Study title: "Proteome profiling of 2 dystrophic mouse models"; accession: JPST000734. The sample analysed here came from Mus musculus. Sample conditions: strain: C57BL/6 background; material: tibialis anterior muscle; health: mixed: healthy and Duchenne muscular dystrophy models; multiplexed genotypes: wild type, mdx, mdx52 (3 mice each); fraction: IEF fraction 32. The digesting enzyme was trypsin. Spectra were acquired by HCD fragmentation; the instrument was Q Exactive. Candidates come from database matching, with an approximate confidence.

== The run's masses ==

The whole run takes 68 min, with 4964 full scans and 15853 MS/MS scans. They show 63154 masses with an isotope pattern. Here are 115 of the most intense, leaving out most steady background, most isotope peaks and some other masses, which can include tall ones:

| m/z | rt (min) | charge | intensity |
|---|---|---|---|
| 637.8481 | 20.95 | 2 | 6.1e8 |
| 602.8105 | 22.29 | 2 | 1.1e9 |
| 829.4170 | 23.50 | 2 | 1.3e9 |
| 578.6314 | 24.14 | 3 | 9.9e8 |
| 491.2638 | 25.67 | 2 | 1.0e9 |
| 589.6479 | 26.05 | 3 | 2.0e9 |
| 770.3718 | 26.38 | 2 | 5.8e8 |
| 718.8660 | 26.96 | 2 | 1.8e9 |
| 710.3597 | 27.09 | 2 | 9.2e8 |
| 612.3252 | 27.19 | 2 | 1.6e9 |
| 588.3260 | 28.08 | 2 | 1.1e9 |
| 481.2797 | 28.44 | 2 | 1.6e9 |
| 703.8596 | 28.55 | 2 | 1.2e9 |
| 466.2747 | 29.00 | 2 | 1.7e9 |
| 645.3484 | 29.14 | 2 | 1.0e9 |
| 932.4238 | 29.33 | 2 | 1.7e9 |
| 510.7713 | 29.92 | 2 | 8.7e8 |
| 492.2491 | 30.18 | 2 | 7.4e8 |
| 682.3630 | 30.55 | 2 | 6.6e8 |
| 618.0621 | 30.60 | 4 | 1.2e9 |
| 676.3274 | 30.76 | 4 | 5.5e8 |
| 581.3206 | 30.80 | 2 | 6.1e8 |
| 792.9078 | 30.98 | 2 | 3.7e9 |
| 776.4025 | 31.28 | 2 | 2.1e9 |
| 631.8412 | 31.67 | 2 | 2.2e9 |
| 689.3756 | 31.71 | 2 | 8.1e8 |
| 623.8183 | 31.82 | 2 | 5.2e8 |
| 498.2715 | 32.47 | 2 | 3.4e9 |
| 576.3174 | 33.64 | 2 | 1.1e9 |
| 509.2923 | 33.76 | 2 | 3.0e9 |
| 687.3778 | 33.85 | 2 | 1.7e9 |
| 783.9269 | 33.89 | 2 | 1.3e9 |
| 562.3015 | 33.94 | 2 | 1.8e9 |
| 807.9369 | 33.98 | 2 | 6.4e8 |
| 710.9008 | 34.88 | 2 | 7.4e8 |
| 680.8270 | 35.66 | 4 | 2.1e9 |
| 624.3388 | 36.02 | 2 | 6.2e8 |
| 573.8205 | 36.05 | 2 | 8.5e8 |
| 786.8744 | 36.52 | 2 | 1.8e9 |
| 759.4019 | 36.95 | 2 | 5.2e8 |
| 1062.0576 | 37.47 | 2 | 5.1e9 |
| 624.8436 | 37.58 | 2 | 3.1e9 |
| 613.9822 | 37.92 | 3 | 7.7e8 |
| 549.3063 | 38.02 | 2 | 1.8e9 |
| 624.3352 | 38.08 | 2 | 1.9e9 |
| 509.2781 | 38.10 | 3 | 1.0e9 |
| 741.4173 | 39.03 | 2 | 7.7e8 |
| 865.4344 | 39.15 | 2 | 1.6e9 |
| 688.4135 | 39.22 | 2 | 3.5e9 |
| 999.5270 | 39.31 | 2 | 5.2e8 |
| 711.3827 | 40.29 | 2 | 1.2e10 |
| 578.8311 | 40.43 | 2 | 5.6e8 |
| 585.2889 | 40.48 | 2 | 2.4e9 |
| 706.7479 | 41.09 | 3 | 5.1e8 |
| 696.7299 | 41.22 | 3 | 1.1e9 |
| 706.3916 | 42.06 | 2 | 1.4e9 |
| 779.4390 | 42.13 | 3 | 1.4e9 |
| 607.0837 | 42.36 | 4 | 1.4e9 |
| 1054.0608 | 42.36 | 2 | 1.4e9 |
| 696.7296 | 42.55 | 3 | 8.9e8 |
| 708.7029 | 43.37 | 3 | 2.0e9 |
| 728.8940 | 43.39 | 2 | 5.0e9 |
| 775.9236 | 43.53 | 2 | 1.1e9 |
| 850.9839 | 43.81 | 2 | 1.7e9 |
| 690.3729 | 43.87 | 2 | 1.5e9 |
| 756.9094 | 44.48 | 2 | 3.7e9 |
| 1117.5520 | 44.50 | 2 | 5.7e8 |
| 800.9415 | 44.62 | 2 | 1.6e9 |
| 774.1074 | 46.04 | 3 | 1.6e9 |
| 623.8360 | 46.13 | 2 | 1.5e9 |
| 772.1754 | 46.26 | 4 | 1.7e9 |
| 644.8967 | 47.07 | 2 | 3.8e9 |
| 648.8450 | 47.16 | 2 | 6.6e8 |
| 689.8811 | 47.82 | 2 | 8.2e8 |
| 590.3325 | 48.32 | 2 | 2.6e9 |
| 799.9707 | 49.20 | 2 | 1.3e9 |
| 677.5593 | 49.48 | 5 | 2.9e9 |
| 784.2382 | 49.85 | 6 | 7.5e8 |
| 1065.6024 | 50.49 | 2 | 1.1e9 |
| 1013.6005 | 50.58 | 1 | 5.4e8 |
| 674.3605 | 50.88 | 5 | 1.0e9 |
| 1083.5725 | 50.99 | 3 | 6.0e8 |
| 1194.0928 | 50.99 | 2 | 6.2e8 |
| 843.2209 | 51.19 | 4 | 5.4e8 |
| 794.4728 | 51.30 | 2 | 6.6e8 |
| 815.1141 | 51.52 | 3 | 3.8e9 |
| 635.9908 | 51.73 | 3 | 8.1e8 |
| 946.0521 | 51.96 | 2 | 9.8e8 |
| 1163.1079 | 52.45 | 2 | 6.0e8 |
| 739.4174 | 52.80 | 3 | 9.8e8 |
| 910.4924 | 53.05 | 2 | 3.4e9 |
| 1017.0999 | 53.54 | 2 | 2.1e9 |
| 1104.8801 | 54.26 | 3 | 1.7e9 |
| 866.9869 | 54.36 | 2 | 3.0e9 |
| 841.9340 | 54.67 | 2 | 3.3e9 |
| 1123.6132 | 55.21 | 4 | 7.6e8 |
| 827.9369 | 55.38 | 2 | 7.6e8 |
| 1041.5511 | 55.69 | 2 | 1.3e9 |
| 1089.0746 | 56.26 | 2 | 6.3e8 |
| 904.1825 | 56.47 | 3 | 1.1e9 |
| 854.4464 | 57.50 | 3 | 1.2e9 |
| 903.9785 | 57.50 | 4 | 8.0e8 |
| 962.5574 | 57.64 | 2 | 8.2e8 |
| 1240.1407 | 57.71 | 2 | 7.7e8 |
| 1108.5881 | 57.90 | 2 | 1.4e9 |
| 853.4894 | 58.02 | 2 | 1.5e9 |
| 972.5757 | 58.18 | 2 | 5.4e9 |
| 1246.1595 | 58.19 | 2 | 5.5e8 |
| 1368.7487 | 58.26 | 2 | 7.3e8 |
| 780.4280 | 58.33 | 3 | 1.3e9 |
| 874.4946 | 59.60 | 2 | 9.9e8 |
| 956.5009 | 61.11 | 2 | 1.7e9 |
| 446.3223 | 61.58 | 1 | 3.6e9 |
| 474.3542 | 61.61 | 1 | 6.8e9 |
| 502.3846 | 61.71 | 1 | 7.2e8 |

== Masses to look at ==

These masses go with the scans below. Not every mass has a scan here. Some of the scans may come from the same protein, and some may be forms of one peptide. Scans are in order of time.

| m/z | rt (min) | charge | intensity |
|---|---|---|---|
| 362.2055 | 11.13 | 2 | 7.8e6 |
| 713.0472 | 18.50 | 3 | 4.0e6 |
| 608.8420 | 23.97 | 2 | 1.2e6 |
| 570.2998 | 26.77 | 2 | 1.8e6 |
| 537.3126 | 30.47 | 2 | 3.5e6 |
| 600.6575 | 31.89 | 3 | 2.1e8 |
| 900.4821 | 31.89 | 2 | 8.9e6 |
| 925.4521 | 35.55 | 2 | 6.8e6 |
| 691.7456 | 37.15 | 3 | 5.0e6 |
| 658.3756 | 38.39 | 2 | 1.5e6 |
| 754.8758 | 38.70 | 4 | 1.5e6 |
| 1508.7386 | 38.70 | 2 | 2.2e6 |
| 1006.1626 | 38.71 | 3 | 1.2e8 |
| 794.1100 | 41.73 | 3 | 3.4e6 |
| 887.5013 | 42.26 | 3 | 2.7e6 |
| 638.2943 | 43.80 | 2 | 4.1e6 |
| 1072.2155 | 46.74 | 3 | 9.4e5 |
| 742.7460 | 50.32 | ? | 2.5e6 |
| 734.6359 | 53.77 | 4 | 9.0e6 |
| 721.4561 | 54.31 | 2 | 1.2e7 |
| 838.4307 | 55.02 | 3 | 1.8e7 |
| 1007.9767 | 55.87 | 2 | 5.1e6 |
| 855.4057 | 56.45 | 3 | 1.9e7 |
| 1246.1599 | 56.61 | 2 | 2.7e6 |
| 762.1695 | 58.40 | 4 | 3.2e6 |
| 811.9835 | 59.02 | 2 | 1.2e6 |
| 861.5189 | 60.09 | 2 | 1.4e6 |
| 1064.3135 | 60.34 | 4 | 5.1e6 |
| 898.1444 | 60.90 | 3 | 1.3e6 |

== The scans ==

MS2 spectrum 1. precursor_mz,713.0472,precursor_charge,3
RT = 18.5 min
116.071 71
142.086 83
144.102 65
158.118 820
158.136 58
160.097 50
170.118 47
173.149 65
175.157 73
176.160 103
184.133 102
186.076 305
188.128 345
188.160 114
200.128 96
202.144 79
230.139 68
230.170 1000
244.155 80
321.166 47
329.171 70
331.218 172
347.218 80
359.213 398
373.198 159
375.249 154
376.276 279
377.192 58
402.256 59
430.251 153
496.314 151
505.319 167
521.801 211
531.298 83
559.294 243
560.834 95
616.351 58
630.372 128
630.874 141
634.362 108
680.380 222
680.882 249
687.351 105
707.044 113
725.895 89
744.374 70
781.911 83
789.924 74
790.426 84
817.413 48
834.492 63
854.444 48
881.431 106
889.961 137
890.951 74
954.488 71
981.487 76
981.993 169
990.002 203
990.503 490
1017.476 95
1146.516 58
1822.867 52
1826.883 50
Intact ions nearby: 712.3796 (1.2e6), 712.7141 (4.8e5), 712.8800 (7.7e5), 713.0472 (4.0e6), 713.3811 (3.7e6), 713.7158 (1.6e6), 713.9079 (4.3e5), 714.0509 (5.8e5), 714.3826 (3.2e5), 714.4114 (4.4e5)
First choice: (tmt)-EAEQGSGEEK(tmt)EEK(tmt)
Probability: 99%
Interpreted peaks: 230.17 -> cleaved tag, 244.16 -> y2-H2O(2+), 331.22 -> a1, 359.21 -> b1, 376.28 -> y1, 402.26 -> a2, 430.25 -> b2, 496.31 -> y4(2+), 505.32 -> y2, 531.30 -> a3, 559.29 -> b3, 560.83 -> y5(2+), 616.35 -> y3-H2O, 634.36 -> y3, 687.35 -> b4, 707.04 -> prec-H2O(3+), 725.90 -> y9(2+), 744.37 -> b5, 789.92 -> y10(2+), 790.43 -> y10(2+) 13C, 854.44 -> y11(2+), 881.43 -> b12(2+), 889.96 -> y12(2+), 1017.48 -> b8, 1146.52 -> b9

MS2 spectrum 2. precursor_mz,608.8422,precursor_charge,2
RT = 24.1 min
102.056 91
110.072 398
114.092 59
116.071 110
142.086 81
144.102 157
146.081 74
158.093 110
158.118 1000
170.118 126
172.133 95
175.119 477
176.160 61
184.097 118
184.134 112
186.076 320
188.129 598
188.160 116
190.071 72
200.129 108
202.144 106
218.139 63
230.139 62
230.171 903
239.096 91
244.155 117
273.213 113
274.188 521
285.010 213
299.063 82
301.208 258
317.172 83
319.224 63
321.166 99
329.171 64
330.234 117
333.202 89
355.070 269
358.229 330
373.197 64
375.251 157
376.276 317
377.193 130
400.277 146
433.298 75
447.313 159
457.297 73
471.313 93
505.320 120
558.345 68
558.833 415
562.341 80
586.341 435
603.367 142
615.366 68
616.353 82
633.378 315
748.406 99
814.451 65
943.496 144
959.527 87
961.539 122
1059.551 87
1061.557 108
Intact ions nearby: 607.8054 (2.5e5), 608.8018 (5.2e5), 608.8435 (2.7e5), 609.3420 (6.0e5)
First choice: (tmt)-AVGEK(succ)EVR
Probability: 90%
Interpreted peaks: 102.06 -> E immonium, 158.09 -> y1-NH3, 175.12 -> y1, 230.17 -> cleaved tag, 273.21 -> a1, 274.19 -> y2, 301.21 -> b1, 400.28 -> b2, 457.30 -> b3, 558.35 -> a4, 586.34 -> b4, 814.45 -> b5, 943.50 -> b6

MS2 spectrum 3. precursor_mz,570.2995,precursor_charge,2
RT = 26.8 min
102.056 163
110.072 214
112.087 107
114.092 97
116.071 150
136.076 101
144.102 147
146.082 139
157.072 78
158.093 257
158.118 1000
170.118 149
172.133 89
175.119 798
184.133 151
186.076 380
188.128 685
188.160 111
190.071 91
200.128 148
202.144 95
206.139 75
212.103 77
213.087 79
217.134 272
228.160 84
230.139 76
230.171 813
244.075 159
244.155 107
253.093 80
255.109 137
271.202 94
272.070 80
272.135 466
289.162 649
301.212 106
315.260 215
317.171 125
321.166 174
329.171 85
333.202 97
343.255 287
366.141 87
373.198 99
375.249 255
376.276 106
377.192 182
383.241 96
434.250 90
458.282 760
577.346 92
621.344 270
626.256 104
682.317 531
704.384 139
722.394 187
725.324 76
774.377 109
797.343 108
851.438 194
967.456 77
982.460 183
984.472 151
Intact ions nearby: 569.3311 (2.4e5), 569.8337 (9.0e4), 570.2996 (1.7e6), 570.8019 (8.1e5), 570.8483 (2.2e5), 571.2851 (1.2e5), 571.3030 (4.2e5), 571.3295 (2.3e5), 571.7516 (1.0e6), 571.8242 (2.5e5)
First choice: (tmt)-IN(deam)YTENR
Probability: 99%
Interpreted peaks: 102.06 -> E immonium, 112.09 -> R-NH3 immonium, 136.08 -> Y immonium, 158.09 -> y1-NH3, 175.12 -> y1, 230.17 -> cleaved tag, 272.14 -> y2-NH3, 289.16 -> y2, 315.26 -> a1, 343.26 -> b1, 458.28 -> b2, 621.34 -> b3, 682.32 -> y5, 704.38 -> b4-H2O, 722.39 -> b4, 797.34 -> y6, 851.44 -> b5

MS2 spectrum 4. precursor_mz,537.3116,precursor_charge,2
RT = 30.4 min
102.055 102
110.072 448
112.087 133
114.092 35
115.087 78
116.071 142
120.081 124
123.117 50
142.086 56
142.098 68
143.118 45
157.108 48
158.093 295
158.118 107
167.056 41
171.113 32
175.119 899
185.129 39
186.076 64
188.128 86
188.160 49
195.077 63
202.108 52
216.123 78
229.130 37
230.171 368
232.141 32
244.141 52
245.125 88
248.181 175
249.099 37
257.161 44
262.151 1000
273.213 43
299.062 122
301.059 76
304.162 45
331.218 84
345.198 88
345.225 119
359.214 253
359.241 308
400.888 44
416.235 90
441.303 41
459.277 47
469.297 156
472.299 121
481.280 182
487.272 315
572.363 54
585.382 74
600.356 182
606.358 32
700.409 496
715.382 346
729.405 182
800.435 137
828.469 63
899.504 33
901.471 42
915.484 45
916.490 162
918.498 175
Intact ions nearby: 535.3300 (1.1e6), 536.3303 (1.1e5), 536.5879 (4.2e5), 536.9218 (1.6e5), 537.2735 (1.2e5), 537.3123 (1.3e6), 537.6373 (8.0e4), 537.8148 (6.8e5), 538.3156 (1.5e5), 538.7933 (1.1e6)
First choice: (tmt)-DAALEAVR
Probability: 75%
Runners-up: (tmt)-EQIDLAR (confidence 20%)
The evidence is split between these peptides.
Interpreted peaks (first sequence): 102.06 -> E immonium, 112.09 -> R-NH3 immonium, 157.11 -> y1-H2O, 158.09 -> y1-NH3, 175.12 -> y1, 230.17 -> cleaved tag, 257.16 -> y2-NH3, 345.20 -> b1, 345.23 -> y3, 416.24 -> b2, 459.28 -> a3, 487.27 -> b3, 572.36 -> a4, 600.36 -> b4, 729.41 -> b5, 800.44 -> b6, 899.50 -> b7

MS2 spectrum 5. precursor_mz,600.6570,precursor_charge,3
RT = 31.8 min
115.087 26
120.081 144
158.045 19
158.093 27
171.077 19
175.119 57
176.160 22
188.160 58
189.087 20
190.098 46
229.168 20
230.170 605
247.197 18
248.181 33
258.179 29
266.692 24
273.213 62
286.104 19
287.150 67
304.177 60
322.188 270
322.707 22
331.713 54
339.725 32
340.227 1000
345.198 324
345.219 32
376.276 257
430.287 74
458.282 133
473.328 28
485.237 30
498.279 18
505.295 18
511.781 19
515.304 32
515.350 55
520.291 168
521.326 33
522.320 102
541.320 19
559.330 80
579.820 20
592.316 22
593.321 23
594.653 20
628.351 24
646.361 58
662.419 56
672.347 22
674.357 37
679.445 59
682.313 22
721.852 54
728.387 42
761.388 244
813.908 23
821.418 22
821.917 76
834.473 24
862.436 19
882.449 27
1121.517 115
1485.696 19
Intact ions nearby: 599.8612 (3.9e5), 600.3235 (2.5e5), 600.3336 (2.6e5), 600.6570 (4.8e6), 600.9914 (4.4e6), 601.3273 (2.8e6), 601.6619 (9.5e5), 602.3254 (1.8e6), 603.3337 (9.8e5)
First choice: (tmt)-DITSDTSGDFRK(tmt)
Probability: 99%
Interpreted peaks: 120.08 -> F immonium, 171.08 -> int TS-H2O, 189.09 -> int TS, 230.17 -> cleaved tag, 258.18 -> y2-NH3(2+), 266.69 -> y2(2+), 304.18 -> int FR, 331.71 -> y3-NH3(2+), 340.23 -> y3(2+), 345.20 -> b1, 376.28 -> y1, 430.29 -> a2, 458.28 -> b2, 511.78 -> y7-NH3(2+), 515.35 -> y2-NH3, 520.29 -> y7(2+), 541.32 -> b3-H2O, 559.33 -> b3, 594.65 -> prec-H2O(3+), 628.35 -> b4-H2O, 646.36 -> b4, 662.42 -> y3-NH3, 679.45 -> y3, 728.39 -> y11(2+), 761.39 -> b5, 834.47 -> y5-NH3, 862.44 -> b6, 1121.52 -> b9

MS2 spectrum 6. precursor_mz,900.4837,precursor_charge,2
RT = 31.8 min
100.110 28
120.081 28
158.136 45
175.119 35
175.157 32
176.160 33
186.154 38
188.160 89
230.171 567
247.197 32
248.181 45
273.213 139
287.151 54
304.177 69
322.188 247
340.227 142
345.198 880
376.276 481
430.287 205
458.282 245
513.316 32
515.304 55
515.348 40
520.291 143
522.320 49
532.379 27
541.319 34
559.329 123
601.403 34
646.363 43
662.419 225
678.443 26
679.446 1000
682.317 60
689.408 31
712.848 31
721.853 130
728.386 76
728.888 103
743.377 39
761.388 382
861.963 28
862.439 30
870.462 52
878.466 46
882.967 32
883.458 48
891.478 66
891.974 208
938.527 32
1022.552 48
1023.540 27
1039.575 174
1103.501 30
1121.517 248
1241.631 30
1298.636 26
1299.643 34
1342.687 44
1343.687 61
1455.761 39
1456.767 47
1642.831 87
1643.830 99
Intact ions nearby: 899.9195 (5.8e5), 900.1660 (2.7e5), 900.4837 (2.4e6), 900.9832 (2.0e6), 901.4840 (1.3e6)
The same neutral mass as scan 5, in a different charge state and at about the same time. Recurring here: scan 5's b4, b5, b6, b9, y1, y3, y7(2+) and y11(2+).
First choice: (tmt)-DITSDTSGDFRK(tmt)
Probability: 99%
Interpreted peaks: 120.08 -> F immonium, 230.17 -> cleaved tag, 304.18 -> int FR, 345.20 -> b1, 376.28 -> y1, 430.29 -> a2, 458.28 -> b2, 515.35 -> y2-NH3, 520.29 -> y7(2+), 532.38 -> y2, 541.32 -> b3-H2O, 559.33 -> b3, 646.36 -> b4, 662.42 -> y3-NH3, 679.45 -> y3, 712.85 -> b11(2+), 728.39 -> y11(2+), 728.89 -> y11(2+) 13C, 743.38 -> b5-H2O, 761.39 -> b5, 862.44 -> b6, 891.48 -> prec-H2O(2+), 891.97 -> prec-NH3(2+), 938.53 -> y6, 1022.55 -> y7-NH3, 1039.58 -> y7, 1103.50 -> b9-H2O, 1121.52 -> b9, 1241.63 -> y9, 1342.69 -> y10, 1343.69 -> y10 13C, 1455.76 -> y11, 1456.77 -> y11 13C

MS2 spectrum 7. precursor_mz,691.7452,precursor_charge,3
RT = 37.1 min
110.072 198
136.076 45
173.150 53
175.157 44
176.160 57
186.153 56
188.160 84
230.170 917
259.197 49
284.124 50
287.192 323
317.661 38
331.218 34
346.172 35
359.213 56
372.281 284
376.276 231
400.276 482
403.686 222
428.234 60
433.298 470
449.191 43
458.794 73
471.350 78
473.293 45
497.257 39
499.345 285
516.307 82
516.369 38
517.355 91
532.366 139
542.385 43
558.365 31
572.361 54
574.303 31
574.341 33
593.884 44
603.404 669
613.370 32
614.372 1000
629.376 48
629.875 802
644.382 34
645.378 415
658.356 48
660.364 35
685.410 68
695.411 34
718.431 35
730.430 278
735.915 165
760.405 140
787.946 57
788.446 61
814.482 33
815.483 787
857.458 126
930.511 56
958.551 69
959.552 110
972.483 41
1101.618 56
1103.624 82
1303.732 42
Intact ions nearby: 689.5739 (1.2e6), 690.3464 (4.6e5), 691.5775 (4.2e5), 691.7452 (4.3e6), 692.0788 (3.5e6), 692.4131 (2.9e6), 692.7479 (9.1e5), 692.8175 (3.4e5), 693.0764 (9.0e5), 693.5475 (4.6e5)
First choice: (tmt)-GIVN(deam)ATK(tmt)DPDAVGK(tmt)
Probability: 99%
Interpreted peaks: 230.17 -> cleaved tag, 259.20 -> a1, 284.12 -> int PDA, 287.19 -> b1, 372.28 -> a2, 376.28 -> y1, 400.28 -> b2, 433.30 -> y2, 471.35 -> a3, 473.29 -> int K(tmt)D, 499.35 -> b3, 532.37 -> y3, 572.36 -> b7(2+), 574.34 -> int TK(tmt)D, 603.40 -> y4, 614.37 -> b4, 629.88 -> b8(2+), 644.38 -> y8(2+), 645.38 -> int N(deam)ATK(tmt), 685.41 -> b5, 718.43 -> y5, 730.43 -> y10(2+), 735.92 -> b10(2+), 787.95 -> y11(2+), 788.45 -> y11(2+) 13C, 815.48 -> y6, 930.51 -> y7

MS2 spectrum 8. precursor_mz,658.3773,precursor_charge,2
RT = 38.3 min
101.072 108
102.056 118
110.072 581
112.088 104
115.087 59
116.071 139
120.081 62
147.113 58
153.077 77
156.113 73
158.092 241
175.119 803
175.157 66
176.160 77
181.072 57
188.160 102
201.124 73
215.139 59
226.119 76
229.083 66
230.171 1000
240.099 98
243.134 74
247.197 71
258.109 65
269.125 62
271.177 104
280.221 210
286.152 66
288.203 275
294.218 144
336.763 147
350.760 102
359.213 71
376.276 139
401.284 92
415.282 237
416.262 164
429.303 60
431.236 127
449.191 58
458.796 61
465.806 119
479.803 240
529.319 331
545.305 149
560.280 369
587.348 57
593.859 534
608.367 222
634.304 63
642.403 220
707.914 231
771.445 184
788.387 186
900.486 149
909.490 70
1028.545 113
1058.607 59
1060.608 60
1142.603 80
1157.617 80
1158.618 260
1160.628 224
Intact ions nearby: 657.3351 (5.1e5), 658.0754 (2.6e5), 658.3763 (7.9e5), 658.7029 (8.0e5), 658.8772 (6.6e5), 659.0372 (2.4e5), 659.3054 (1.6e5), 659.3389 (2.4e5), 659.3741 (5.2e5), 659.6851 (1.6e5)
First choice: (tmt)-AK(succ)LEEQLR
Probability: 90%
Interpreted peaks: 101.07 -> Q immonium, 102.06 -> E immonium, 112.09 -> R-NH3 immonium, 158.09 -> y1-NH3, 175.12 -> y1, 230.17 -> cleaved tag, 271.18 -> y2-NH3, 288.20 -> y2, 416.26 -> y3, 529.32 -> b2, 545.31 -> y4, 642.40 -> b3, 771.45 -> b4, 900.49 -> b5, 1028.55 -> b6

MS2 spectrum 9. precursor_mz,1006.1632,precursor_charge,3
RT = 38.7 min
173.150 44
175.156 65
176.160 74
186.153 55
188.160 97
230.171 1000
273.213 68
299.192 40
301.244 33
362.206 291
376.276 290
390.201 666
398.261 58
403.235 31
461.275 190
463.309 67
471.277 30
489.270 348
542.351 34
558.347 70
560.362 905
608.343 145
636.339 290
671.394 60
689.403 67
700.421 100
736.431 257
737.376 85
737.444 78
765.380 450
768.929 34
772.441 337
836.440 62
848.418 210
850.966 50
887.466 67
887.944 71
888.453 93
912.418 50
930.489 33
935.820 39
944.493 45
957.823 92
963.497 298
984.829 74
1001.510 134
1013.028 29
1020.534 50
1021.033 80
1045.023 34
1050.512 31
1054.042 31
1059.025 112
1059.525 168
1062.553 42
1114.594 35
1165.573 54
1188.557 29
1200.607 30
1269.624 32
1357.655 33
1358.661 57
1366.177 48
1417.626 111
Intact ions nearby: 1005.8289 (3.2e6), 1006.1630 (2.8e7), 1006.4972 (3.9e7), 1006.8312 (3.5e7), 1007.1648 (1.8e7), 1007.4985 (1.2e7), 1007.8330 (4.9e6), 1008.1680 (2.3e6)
First choice: (tmt)-C(cam)VFEM(ox)PNENDK(tmt)LNDM(ox)EPSK(tmt)
Probability: 99%
Interpreted peaks: 230.17 -> cleaved tag, 362.21 -> a1, 376.28 -> y1, 390.20 -> b1, 461.28 -> a2, 463.31 -> y2, 489.27 -> b2, 542.35 -> y3-H2O, 560.36 -> y3, 608.34 -> a3, 636.34 -> b3, 671.39 -> y4-H2O, 689.40 -> y4, 700.42 -> int NDK(tmt)L, 765.38 -> b4, 772.44 -> y5-CH4SO, 836.44 -> y5, 848.42 -> b5-CH4SO, 887.47 -> y6-CH4SO, 912.42 -> b5, 984.83 -> prec-CH4SO(3+), 1001.51 -> y7-CH4SO, 1114.59 -> y8-CH4SO, 1188.56 -> b8-CH4SO, 1417.63 -> b10-CH4SO

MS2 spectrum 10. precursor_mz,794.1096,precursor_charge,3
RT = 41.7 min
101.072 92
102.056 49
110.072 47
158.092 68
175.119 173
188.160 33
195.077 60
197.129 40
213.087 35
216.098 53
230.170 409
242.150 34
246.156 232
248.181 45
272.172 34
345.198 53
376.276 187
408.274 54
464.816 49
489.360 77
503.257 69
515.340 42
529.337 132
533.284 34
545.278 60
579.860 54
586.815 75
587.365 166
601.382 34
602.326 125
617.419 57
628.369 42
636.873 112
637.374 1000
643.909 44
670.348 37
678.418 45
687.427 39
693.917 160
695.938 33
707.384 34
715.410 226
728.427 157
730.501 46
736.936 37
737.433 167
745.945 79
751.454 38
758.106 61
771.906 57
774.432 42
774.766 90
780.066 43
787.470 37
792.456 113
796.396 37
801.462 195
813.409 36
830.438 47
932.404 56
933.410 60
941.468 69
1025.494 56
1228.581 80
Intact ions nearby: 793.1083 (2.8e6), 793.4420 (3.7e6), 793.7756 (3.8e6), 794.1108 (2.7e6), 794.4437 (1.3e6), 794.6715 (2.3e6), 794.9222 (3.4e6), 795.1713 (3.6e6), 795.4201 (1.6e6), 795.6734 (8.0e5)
First choice: none found

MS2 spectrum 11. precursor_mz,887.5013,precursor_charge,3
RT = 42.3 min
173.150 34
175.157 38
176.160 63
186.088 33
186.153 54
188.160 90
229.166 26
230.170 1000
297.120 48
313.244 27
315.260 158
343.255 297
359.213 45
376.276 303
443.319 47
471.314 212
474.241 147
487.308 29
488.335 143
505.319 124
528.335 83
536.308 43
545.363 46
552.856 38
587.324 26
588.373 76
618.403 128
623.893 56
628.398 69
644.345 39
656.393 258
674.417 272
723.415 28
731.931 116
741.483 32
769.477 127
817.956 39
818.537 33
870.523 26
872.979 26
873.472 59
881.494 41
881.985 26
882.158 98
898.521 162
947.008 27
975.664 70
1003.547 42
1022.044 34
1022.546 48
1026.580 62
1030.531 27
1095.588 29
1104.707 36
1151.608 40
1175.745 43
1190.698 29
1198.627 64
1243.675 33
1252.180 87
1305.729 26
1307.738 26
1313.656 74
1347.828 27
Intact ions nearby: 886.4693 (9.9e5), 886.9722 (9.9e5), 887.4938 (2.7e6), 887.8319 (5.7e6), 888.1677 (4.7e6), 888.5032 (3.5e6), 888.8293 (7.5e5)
First choice: (tmt)-LQGQLEQGDDTAAEK(tmt)LEK(tmt)
Probability: 99%
Interpreted peaks: 186.09 -> int QG, 230.17 -> cleaved tag, 315.26 -> a1, 343.26 -> b1, 376.28 -> y1, 443.32 -> a2, 471.31 -> b2, 487.31 -> y2-H2O, 488.34 -> y4(2+), 505.32 -> y2, 528.34 -> b3, 552.86 -> y5(2+), 588.37 -> y6(2+), 618.40 -> y3, 623.89 -> y7(2+), 628.40 -> a4, 656.39 -> b4, 674.42 -> y8(2+), 723.42 -> y9-NH3(2+), 731.93 -> y9(2+), 741.48 -> a5, 769.48 -> b5, 817.96 -> y11(2+), 870.52 -> a6, 872.98 -> y12-H2O(2+), 873.47 -> y12-NH3(2+), 881.49 -> prec-H2O(3+), 881.99 -> y12(2+), 898.52 -> b6, 975.66 -> y4, 1022.04 -> b15(2+), 1022.55 -> b15(2+) 13C, 1026.58 -> b7, 1095.59 -> y16(2+), 1104.71 -> y5, 1175.75 -> y6, 1198.63 -> b9, 1313.66 -> b10, 1347.83 -> y8

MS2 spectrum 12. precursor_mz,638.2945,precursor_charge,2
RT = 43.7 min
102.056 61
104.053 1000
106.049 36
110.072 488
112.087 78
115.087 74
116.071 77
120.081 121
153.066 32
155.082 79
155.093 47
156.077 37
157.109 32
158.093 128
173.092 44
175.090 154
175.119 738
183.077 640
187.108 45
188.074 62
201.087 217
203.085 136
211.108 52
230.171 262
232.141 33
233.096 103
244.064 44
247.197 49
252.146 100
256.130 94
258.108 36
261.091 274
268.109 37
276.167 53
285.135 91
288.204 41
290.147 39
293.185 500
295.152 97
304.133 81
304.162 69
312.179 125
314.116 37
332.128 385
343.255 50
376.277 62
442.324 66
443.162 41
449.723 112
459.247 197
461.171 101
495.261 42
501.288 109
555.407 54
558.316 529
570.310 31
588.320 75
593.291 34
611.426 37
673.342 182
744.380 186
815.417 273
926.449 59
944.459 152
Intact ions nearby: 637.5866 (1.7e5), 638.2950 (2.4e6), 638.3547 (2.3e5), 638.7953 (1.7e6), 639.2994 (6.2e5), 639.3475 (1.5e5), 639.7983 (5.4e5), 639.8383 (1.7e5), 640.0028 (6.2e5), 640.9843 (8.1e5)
First choice: (ac)-SAMEAADVFHR
Probability: 99%
Interpreted peaks: 102.06 -> a1, 104.05 -> M immonium, 110.07 -> H immonium, 112.09 -> R-NH3 immonium, 120.08 -> F immonium, 157.11 -> y1-H2O, 158.09 -> y1-NH3, 173.09 -> a2, 175.09 -> int AM-CO, 175.12 -> y1, 183.08 -> b2-H2O, 201.09 -> b2, 203.09 -> int AM, 233.10 -> int ME-CO, 258.11 -> int AAD, 261.09 -> int ME, 285.14 -> int FH, 295.15 -> y2-NH3, 304.13 -> a3, 312.18 -> y2, 314.12 -> b3-H2O, 332.13 -> b3, 443.16 -> b4-H2O, 459.25 -> y3, 461.17 -> b4, 558.32 -> y4, 673.34 -> y5, 744.38 -> y6, 815.42 -> y7, 926.45 -> y8-H2O, 944.46 -> y8

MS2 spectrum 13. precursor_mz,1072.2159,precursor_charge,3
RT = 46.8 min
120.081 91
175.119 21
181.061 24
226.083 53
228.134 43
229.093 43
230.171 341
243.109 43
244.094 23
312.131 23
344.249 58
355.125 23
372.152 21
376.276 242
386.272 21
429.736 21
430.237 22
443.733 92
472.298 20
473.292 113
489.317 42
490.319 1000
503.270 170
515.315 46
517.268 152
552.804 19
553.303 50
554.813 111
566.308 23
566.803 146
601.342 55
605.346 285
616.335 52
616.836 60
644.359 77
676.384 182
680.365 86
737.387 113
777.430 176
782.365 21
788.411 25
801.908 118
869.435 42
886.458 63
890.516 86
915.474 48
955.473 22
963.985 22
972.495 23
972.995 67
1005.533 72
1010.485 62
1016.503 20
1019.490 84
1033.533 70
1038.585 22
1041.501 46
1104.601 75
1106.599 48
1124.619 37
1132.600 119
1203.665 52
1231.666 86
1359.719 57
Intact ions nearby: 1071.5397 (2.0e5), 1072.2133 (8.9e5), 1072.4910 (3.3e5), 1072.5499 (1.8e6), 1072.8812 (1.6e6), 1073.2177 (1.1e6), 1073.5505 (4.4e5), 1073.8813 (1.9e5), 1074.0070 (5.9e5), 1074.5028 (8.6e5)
First choice: (tmt)-REEQNFVVQNEINNM(ox)SFLTADNK(tmt)
Probability: 99%
Interpreted peaks: 120.08 -> F immonium, 226.08 -> int NE-H2O, 228.13 -> int VQ, 229.09 -> int NN, 230.17 -> cleaved tag, 243.11 -> int QN, 244.09 -> int NE, 372.15 -> int EQN, 376.28 -> y1, 386.27 -> b1, 443.73 -> b5(2+), 473.29 -> y2-NH3, 490.32 -> y2, 515.32 -> b2, 517.27 -> b6(2+), 566.80 -> b7(2+), 605.35 -> y3, 616.34 -> b8(2+), 616.84 -> b8(2+) 13C, 644.36 -> b3, 676.38 -> y4, 680.37 -> b9(2+), 737.39 -> b10(2+), 777.43 -> y5, 801.91 -> b11(2+), 869.44 -> b5-NH3, 886.46 -> b5, 890.52 -> y6, 915.47 -> b13(2+), 963.99 -> b14-NH3(2+), 972.50 -> b14(2+), 1005.53 -> a6, 1016.50 -> b6-NH3, 1033.53 -> b6, 1104.60 -> a7, 1106.60 -> y8-H2O, 1124.62 -> y8, 1132.60 -> b7, 1203.67 -> a8, 1231.67 -> b8, 1359.72 -> b9

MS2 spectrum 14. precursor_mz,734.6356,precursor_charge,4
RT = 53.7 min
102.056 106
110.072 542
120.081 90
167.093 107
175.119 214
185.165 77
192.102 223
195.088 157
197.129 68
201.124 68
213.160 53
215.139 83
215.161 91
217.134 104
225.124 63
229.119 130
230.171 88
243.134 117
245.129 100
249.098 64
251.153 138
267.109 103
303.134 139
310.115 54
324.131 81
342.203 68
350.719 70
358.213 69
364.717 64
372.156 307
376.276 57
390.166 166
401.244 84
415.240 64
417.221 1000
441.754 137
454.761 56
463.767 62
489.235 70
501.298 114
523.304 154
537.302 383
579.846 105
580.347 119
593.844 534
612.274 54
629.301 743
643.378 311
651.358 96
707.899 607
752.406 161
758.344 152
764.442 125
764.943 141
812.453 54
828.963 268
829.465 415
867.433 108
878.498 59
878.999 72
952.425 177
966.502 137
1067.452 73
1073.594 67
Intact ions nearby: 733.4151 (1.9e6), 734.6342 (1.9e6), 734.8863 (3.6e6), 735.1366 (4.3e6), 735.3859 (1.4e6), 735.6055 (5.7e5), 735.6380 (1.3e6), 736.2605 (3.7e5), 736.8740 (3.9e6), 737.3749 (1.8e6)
First choice: (tmt)-RDVQTPFLVELEVLDGHEPDGGQR
Probability: 99%
Interpreted peaks: 102.06 -> E immonium, 110.07 -> H immonium, 120.08 -> F immonium, 167.09 -> int GH-CO, 175.12 -> y1, 185.17 -> int LV-CO, 195.09 -> int GH, 201.12 -> int VE-CO, 213.16 -> int LV, 215.14 -> int EL-CO, 217.13 -> int PF-CO, 225.12 -> int EL-H2O, 229.12 -> int VE, 230.17 -> cleaved tag, 243.13 -> int EL, 245.13 -> int PF, 249.10 -> int HE-H2O, 251.15 -> b2(2+), 267.11 -> int HE, 310.12 -> int DGH, 324.13 -> int GHE, 342.20 -> int LVE, 358.21 -> int PFL, 364.72 -> b4(2+), 415.24 -> b5(2+), 417.22 -> y4, 454.76 -> b6-H2O(2+), 463.77 -> b6(2+), 501.30 -> b2, 537.30 -> b7(2+), 593.84 -> b8(2+), 612.27 -> y6-NH3, 629.30 -> y6, 643.38 -> b9(2+), 707.90 -> b10(2+), 758.34 -> y7, 764.44 -> b11(2+), 764.94 -> b11(2+) 13C, 812.45 -> b5-NH3, 828.96 -> b12(2+), 829.47 -> b12(2+) 13C, 878.50 -> b13(2+), 879.00 -> b13(2+) 13C, 952.43 -> y9, 1067.45 -> y10, 1073.59 -> b7

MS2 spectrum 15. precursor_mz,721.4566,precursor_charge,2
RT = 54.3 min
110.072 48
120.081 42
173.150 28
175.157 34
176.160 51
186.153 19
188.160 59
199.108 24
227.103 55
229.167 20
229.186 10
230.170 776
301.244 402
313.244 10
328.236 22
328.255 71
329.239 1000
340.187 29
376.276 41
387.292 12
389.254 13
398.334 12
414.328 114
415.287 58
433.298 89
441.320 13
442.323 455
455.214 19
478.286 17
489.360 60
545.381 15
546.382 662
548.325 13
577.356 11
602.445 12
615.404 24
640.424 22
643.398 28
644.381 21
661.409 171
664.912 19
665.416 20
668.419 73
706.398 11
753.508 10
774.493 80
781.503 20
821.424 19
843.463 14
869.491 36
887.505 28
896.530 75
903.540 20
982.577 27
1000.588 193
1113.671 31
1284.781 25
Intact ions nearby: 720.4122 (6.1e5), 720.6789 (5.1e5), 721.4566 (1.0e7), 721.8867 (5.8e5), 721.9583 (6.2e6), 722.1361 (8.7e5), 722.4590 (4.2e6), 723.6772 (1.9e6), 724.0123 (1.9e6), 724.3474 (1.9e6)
First choice: (tmt)-VIPELK(succ)GK(tmt)
Probability: 90%
Interpreted peaks: 199.11 -> int PE-CO, 227.10 -> int PE, 230.17 -> cleaved tag, 301.24 -> a1, 329.24 -> b1, 340.19 -> int IPE, 376.28 -> y1, 414.33 -> a2, 415.29 -> y2-H2O, 433.30 -> y2, 442.32 -> b2, 640.42 -> a4, 643.40 -> y3-H2O, 644.38 -> y3-NH3, 661.41 -> y3, 668.42 -> b4, 753.51 -> a5, 774.49 -> y4, 781.50 -> b5, 903.54 -> y5, 982.58 -> y6-H2O, 1000.59 -> y6, 1113.67 -> y7

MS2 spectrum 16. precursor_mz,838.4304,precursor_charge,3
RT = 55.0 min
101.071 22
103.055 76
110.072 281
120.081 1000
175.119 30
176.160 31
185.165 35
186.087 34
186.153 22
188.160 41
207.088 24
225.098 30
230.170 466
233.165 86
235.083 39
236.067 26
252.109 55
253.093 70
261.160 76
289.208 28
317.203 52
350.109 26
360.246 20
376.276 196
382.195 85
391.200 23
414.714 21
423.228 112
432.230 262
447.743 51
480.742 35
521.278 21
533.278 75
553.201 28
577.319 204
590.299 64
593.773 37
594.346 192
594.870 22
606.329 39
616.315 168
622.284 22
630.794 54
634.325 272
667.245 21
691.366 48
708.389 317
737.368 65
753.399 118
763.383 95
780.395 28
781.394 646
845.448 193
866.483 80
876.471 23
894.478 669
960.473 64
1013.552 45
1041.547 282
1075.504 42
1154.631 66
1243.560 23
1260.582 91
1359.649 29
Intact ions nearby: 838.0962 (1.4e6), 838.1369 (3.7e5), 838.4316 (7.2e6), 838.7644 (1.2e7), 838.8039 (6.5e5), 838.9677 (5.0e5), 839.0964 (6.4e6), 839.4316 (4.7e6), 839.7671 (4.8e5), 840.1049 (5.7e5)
First choice: (tmt)-SDTTFLFLVGQDDHNW(diox)K(tmt)
Probability: 90%
Interpreted peaks: 101.07 -> Q immonium, 110.07 -> H immonium, 120.08 -> F immonium, 186.09 -> int GQ, 225.10 -> int DH-CO, 230.17 -> cleaved tag, 233.17 -> int FL-CO, 252.11 -> int HN, 253.09 -> int DH, 261.16 -> int FL, 289.21 -> a1, 317.20 -> b1, 376.28 -> y1, 414.71 -> y4-NH3(2+), 423.23 -> y4(2+), 432.23 -> b2, 480.74 -> y5(2+), 533.28 -> b3, 577.32 -> y2-NH3, 593.77 -> y7-NH3(2+), 594.35 -> y2, 606.33 -> a4, 616.32 -> b4-H2O, 622.28 -> y8-NH3(2+), 630.79 -> y8(2+), 634.33 -> b4, 691.37 -> y3-NH3, 708.39 -> y3, 753.40 -> a5, 763.38 -> b5-H2O, 781.39 -> b5, 845.45 -> y4, 866.48 -> a6, 876.47 -> b6-H2O, 894.48 -> b6, 960.47 -> y5, 1013.55 -> a7, 1041.55 -> b7, 1075.50 -> y6, 1154.63 -> b8, 1243.56 -> y8-NH3, 1260.58 -> y8, 1359.65 -> y9

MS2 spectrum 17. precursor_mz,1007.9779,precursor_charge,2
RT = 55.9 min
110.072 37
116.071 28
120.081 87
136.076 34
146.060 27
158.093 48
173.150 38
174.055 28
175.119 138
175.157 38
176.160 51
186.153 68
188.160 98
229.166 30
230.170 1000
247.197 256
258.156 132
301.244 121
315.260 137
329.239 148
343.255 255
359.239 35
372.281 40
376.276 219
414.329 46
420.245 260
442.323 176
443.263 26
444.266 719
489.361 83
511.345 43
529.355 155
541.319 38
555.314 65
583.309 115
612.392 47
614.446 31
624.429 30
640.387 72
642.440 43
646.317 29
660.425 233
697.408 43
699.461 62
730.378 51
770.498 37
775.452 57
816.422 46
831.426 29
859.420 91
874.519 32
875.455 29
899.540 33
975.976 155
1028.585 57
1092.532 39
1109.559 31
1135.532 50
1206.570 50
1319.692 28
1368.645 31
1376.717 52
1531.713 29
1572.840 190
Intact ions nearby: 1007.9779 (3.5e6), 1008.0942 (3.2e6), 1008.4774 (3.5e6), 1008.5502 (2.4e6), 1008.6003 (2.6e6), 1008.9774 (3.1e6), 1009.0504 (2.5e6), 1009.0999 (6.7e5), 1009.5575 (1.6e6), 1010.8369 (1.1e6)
First choice: (tmt)-W(kyn)YFEFEAVTTGEM(ox)R
Probability: 90%
Interpreted peaks: 120.08 -> F immonium, 136.08 -> Y immonium, 158.09 -> y1-NH3, 175.12 -> y1, 230.17 -> cleaved tag, 258.16 -> y2-CH4SO, 420.25 -> b1, 555.31 -> a2, 583.31 -> b2, 646.32 -> y6-CH4SO, 730.38 -> b3, 816.42 -> y8-CH4SO, 831.43 -> a4, 859.42 -> b4, 975.98 -> prec-CH4SO(2+), 1092.53 -> y10-CH4SO, 1135.53 -> b6, 1206.57 -> b7, 1368.65 -> y12-CH4SO, 1531.71 -> y13-CH4SO

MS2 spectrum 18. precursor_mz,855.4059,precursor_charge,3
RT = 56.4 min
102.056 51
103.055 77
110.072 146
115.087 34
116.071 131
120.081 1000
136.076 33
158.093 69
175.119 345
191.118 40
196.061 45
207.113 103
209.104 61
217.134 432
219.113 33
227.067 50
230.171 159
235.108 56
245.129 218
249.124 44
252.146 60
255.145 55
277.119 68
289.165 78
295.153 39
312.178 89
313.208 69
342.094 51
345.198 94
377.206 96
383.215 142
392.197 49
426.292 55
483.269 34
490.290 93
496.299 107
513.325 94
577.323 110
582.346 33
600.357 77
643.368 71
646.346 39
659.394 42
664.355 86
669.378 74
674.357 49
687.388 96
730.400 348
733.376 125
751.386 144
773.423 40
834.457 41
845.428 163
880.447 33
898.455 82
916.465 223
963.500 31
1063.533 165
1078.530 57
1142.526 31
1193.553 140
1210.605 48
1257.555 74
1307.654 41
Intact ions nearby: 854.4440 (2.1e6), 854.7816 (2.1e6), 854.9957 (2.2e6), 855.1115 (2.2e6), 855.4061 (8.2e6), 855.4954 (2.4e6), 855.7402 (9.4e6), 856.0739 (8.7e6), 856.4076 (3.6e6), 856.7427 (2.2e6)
First choice: (tmt)-M(ox)LSSSFEDDPFFADSFLAHR
Probability: 99%
Interpreted peaks: 102.06 -> E immonium, 110.07 -> H immonium, 120.08 -> F immonium, 158.09 -> y1-NH3, 175.12 -> y1, 191.12 -> int FA-CO, 207.11 -> int SF-CO, 209.10 -> int AH, 217.13 -> int PF-CO, 219.11 -> int FA, 230.17 -> cleaved tag, 235.11 -> int SF, 245.13 -> int PF, 249.12 -> int FE-CO, 277.12 -> int FE, 295.15 -> y2-NH3, 312.18 -> y2, 377.21 -> b1, 383.22 -> y3, 392.20 -> int PFF, 426.29 -> b2-CH4SO, 490.29 -> b2, 496.30 -> y4, 513.33 -> b3-CH4SO, 577.32 -> b3, 600.36 -> b4-CH4SO, 643.37 -> y5, 646.35 -> b4-H2O, 664.36 -> b4, 687.39 -> b5-CH4SO, 730.40 -> y6, 733.38 -> b5-H2O, 751.39 -> b5, 834.46 -> b6-CH4SO, 845.43 -> y7, 880.45 -> b6-H2O, 898.46 -> b6, 916.47 -> y8, 963.50 -> b7-CH4SO, 1063.53 -> y9, 1078.53 -> b8-CH4SO, 1142.53 -> b8, 1193.55 -> b9-CH4SO, 1210.61 -> y10, 1257.56 -> b9, 1307.65 -> y11

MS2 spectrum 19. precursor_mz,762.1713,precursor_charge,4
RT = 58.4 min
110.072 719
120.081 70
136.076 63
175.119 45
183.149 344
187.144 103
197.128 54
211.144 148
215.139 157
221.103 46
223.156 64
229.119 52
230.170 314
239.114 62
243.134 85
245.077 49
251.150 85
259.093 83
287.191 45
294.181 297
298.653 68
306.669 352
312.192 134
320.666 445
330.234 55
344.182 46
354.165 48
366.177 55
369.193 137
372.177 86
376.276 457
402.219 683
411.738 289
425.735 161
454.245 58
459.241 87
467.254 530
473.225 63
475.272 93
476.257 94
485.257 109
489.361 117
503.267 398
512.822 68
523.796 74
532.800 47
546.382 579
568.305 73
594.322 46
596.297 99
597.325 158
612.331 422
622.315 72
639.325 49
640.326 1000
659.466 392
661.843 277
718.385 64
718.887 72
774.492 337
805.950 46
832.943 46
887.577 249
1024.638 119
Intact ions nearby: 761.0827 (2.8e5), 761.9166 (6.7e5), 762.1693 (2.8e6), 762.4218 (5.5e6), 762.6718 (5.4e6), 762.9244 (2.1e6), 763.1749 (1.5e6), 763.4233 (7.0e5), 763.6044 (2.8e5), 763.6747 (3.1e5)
First choice: (tmt)-GDTHPLTLEEILDETQHLDIGLK(tmt)
Probability: 99%
Interpreted peaks: 110.07 -> H immonium, 183.15 -> int PL-CO, 187.14 -> int LT-CO, 197.13 -> int LT-H2O, 211.14 -> int PL, 215.14 -> int LT, 221.10 -> int TH-H2O, 223.16 -> int HL-CO, 229.12 -> int LD, 230.17 -> cleaved tag, 239.11 -> int TH, 243.13 -> int LE, 245.08 -> int DE, 251.15 -> int HL, 259.09 -> int EE, 287.19 -> b1, 294.18 -> int PLT-H2O, 312.19 -> int PLT, 320.67 -> b4(2+), 330.23 -> y4(2+), 344.18 -> int TLE, 354.17 -> int LEE-H2O, 366.18 -> int HLD, 369.19 -> b5(2+), 372.18 -> int LEE, 376.28 -> y1, 402.22 -> b2, 425.74 -> b6(2+), 467.25 -> b7-H2O(2+), 473.23 -> int TLEE, 475.27 -> a3, 476.26 -> b7(2+), 485.26 -> b3-H2O, 489.36 -> y2, 503.27 -> b3, 512.82 -> y7(2+), 523.80 -> b8-H2O(2+), 532.80 -> b8(2+), 546.38 -> y3, 597.33 -> b9(2+), 612.33 -> a4, 622.32 -> b4-H2O, 640.33 -> b4, 659.47 -> y4, 661.84 -> b10(2+), 718.39 -> b11(2+), 718.89 -> b11(2+) 13C, 774.49 -> y5, 805.95 -> y12(2+), 887.58 -> y6, 1024.64 -> y7

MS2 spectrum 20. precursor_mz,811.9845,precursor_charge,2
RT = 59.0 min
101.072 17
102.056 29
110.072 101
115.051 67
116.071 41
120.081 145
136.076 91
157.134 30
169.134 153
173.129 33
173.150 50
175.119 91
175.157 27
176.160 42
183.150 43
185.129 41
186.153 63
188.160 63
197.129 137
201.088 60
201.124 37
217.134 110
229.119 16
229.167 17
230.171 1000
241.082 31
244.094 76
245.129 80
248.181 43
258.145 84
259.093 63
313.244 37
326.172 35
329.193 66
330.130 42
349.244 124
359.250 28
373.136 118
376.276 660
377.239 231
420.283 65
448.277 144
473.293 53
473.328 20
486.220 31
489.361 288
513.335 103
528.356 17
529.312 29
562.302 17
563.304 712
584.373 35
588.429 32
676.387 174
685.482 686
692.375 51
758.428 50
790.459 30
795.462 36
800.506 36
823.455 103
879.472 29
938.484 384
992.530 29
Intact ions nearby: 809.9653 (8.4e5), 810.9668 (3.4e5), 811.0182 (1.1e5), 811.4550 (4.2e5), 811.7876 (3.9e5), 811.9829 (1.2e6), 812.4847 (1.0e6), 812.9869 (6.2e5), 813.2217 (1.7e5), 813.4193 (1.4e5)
First choice: (tmt)-FADLFDPVIK(tmt)
Probability: 99%
Interpreted peaks: 120.08 -> F immonium, 169.13 -> int PV-CO, 197.13 -> int PV, 201.12 -> int DL-CO, 229.12 -> int DL, 230.17 -> cleaved tag, 349.24 -> a1, 359.25 -> y1-NH3, 376.28 -> y1, 377.24 -> b1, 420.28 -> a2, 448.28 -> b2, 489.36 -> y2, 563.30 -> b3, 588.43 -> y3, 676.39 -> b4, 685.48 -> y4, 795.46 -> a5, 800.51 -> y5, 823.46 -> b5, 938.48 -> b6

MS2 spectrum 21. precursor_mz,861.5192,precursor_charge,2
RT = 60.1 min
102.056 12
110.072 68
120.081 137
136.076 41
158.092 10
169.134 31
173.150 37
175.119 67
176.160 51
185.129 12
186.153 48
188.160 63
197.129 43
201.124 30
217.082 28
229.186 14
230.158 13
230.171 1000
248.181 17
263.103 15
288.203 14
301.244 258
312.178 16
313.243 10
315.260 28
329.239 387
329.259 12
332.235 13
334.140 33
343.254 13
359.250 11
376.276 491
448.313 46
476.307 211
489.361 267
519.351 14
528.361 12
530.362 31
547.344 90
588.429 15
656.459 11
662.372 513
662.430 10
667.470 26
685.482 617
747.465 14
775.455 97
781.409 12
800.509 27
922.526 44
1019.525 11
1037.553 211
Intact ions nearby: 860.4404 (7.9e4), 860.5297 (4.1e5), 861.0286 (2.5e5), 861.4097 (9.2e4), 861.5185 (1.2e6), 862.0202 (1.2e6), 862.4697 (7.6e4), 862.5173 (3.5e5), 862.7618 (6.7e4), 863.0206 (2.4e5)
Compared with scan 20, this peptide measures about 99.07 Da heavier. The peaks in common include that scan's y1, y2, y3, y4 and y5. Shifted by that mass: that scan's b1 to 476.31 (b2 here), b2 to 547.34 (b3 here), b3 to 662.37 (b4 here), b4 to 775.46 (b5 here), b5 to 922.53 (b6 here).
First choice: (tmt)-VFADLFDPVIK(tmt)
Probability: 99%
Interpreted peaks: 120.08 -> F immonium, 169.13 -> int PV-CO, 197.13 -> int PV, 230.17 -> cleaved tag, 263.10 -> int FD, 301.24 -> a1, 329.24 -> b1, 334.14 -> int FAD, 359.25 -> y1-NH3, 376.28 -> y1, 448.31 -> a2, 476.31 -> b2, 489.36 -> y2, 519.35 -> a3, 547.34 -> b3, 588.43 -> y3, 662.37 -> b4, 667.47 -> y4-H2O, 685.48 -> y4, 747.47 -> a5, 775.46 -> b5, 800.51 -> y5, 922.53 -> b6, 1037.55 -> b7

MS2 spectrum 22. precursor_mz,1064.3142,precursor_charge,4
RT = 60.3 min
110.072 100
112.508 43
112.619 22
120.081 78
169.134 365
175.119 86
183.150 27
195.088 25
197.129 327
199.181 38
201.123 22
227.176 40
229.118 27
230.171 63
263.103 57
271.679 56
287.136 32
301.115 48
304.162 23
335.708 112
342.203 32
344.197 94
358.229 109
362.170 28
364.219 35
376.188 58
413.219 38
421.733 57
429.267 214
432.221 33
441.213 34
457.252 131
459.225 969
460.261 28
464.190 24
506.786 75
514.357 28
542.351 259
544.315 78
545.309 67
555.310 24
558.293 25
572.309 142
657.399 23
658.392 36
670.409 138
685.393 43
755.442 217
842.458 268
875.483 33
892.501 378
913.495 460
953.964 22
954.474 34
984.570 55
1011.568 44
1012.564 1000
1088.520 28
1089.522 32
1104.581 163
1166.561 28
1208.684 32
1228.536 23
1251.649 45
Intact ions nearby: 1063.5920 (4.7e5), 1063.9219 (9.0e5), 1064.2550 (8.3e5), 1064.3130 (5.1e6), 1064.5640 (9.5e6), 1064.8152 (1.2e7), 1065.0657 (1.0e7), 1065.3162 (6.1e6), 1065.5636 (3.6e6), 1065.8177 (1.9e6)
First choice: (tmt)-QALQGDAVPVFDLLILGVGPDGHTC(cam)SLFPDHPLLQER
Probability: 99%
Interpreted peaks: 110.07 -> H immonium, 120.08 -> F immonium, 169.13 -> int VP-CO, 175.12 -> y1, 195.09 -> int GH, 197.13 -> int VP, 199.18 -> int LL-CO, 201.12 -> int SL, 227.18 -> int LL, 229.12 -> int DL, 230.17 -> cleaved tag, 263.10 -> int FD, 287.14 -> y2-NH3, 301.12 -> int QGD, 304.16 -> y2, 342.20 -> int DLL, 344.20 -> int PVF, 358.23 -> b1, 362.17 -> int VFD, 376.19 -> int FDL, 429.27 -> b2, 432.22 -> y3, 459.23 -> int PVFD, 514.36 -> a3, 542.35 -> b3, 545.31 -> y4, 572.31 -> int PVFDL, 658.39 -> y5, 670.41 -> b4, 685.39 -> int PVFDLL, 755.44 -> y6, 842.46 -> b6, 875.48 -> y7-NH3, 892.50 -> y7, 913.50 -> b7, 953.96 -> y16(2+), 984.57 -> a8, 1012.56 -> b8, 1088.52 -> y19(2+), 1104.58 -> y9, 1166.56 -> y21(2+), 1208.68 -> b10, 1251.65 -> y10

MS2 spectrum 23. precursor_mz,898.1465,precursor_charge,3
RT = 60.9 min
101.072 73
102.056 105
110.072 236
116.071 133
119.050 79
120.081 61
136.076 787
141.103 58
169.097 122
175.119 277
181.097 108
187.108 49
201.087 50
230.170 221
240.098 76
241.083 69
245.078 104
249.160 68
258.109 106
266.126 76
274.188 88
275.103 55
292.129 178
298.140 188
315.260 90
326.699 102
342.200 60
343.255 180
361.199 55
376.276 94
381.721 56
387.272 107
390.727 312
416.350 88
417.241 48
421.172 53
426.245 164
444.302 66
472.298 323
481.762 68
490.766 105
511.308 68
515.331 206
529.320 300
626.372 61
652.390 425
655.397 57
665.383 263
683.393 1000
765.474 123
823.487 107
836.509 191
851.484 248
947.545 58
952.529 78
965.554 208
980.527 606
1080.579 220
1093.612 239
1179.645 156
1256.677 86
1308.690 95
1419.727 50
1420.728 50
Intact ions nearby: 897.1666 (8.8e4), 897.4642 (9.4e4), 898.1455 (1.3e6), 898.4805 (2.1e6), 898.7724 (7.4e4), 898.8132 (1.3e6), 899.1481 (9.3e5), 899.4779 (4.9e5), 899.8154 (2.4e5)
First choice: (tmt)-LEGPGPAELYQEVDEAIHQLVR
Probability: 99%
Interpreted peaks: 101.07 -> Q immonium, 102.06 -> E immonium, 110.07 -> H immonium, 136.08 -> Y immonium, 141.10 -> int PA-CO, 169.10 -> int PA, 175.12 -> y1, 201.09 -> int AE, 230.17 -> cleaved tag, 240.10 -> int QE-H2O, 245.08 -> int DE, 258.11 -> int QE, 266.13 -> int HQ, 274.19 -> y2, 292.13 -> int YQ, 298.14 -> int PAE, 315.26 -> a1, 326.70 -> y5(2+), 343.26 -> b1, 387.27 -> y3, 421.17 -> int YQE, 444.30 -> a2, 472.30 -> b2, 511.31 -> b3-H2O, 515.33 -> y4, 529.32 -> b3, 626.37 -> b4, 652.39 -> y5, 655.40 -> a5, 665.38 -> b5-H2O, 683.39 -> b5, 765.47 -> y6, 823.49 -> a7, 836.51 -> y7, 851.48 -> b7, 947.55 -> y8-H2O, 952.53 -> a8, 965.55 -> y8, 980.53 -> b8, 1080.58 -> y9, 1093.61 -> b9, 1179.65 -> y10, 1256.68 -> b10, 1308.69 -> y11, 1419.73 -> y12-NH3, 1420.73 -> y12-NH3 13C

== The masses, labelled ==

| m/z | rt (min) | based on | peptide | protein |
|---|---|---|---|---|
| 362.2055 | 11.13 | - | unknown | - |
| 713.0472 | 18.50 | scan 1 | (tmt)-EAEQGSGEEK(tmt)EEK(tmt) | Abcf1 |
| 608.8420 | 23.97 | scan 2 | (tmt)-AVGEK(succ)EVR | Ndufa9 |
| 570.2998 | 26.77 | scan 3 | (tmt)-IN(deam)YTENR | Gpi |
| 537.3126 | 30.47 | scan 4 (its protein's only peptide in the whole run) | (tmt)-DAALEAVR (uncertain) | Ctu1, if the peptide is right (rests on one peptide) |
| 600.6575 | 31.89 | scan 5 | (tmt)-DITSDTSGDFRK(tmt) | Anxa1 |
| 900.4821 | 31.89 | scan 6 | (tmt)-DITSDTSGDFRK(tmt) | Anxa1 |
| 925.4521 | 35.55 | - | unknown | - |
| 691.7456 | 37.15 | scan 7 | (tmt)-GIVN(deam)ATK(tmt)DPDAVGK(tmt) | Ndufa9 |
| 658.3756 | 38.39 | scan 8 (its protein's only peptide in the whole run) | (tmt)-AK(succ)LEEQLR | Grpel1 (rests on one peptide) |
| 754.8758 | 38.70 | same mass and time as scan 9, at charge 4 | (tmt)-C(cam)VFEM(ox)PNENDK(tmt)LNDM(ox)EPSK(tmt) | Vapa |
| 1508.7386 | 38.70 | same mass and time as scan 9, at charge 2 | (tmt)-C(cam)VFEM(ox)PNENDK(tmt)LNDM(ox)EPSK(tmt) | Vapa |
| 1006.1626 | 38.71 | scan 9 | (tmt)-C(cam)VFEM(ox)PNENDK(tmt)LNDM(ox)EPSK(tmt) | Vapa |
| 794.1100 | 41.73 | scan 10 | unknown | - |
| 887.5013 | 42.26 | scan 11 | (tmt)-LQGQLEQGDDTAAEK(tmt)LEK(tmt) | Abcf1 |
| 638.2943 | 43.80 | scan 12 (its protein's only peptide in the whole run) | (ac)-SAMEAADVFHR | Cpped1 (rests on one peptide) |
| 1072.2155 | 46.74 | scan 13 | (tmt)-REEQNFVVQNEINNM(ox)SFLTADNK(tmt) | Ryr1 |
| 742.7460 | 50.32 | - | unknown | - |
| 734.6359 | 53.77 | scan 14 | (tmt)-RDVQTPFLVELEVLDGHEPDGGQR | Acot2 |
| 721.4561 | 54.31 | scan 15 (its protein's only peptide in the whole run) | (tmt)-VIPELK(succ)GK(tmt) | Gapdhs (rests on one peptide) |
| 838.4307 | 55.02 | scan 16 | (tmt)-SDTTFLFLVGQDDHNW(diox)K(tmt) | Acot2 (or a close relative) |
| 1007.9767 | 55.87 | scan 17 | (tmt)-W(kyn)YFEFEAVTTGEM(ox)R | Ryr1 |
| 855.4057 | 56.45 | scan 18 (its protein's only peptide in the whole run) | (tmt)-M(ox)LSSSFEDDPFFADSFLAHR | Mlf1 (rests on one peptide) |
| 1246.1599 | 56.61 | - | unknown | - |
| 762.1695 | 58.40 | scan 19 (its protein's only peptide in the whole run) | (tmt)-GDTHPLTLEEILDETQHLDIGLK(tmt) | Gtf2e2 (rests on one peptide) |
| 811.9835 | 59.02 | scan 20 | (tmt)-FADLFDPVIK(tmt) | Ckmt2 |
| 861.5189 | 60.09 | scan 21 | (tmt)-VFADLFDPVIK(tmt) | Ckmt2 |
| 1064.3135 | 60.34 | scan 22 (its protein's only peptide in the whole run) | (tmt)-QALQGDAVPVFDLLILGVGPDGHTC(cam)SLFPDHPLLQER | Pgls (rests on one peptide) |
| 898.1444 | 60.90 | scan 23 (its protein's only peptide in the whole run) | (tmt)-LEGPGPAELYQEVDEAIHQLVR | Arhgef40 (rests on one peptide) |

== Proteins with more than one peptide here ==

- Scans 1 and 11: 2 peptides of ATP-binding cassette sub-family F member 1 (Abcf1, Q6P542). These scans cover residues 220-232 and 389-406 of its 837 residues.
- Scans 2 and 7: 2 peptides of NADH dehydrogenase [ubiquinone] 1 alpha subcomplex subunit 9, mitochondrial (Ndufa9, Q9DC69). These scans cover residues 185-192 and 248-261 of its 377 residues.
- Scans 13 and 17: 2 peptides of Ryanodine receptor 1 (Ryr1, E9PZQ0). These scans cover residues 1089-1102 and 3454-3476 of its 5035 residues.
- Scans 14 and 16: 2 peptides of Acyl-coenzyme A thioesterase 2, mitochondrial (Acot2, Q9QYR9). These scans cover residues 137-160 and 353-369 of its 453 residues. 1 of the peptides could also come from a close relative.
- Scans 20 and 21: 2 peptides of Creatine kinase S-type, mitochondrial (Ckmt2, Q6P8J7). These scans cover residues 118-128 of its 419 residues.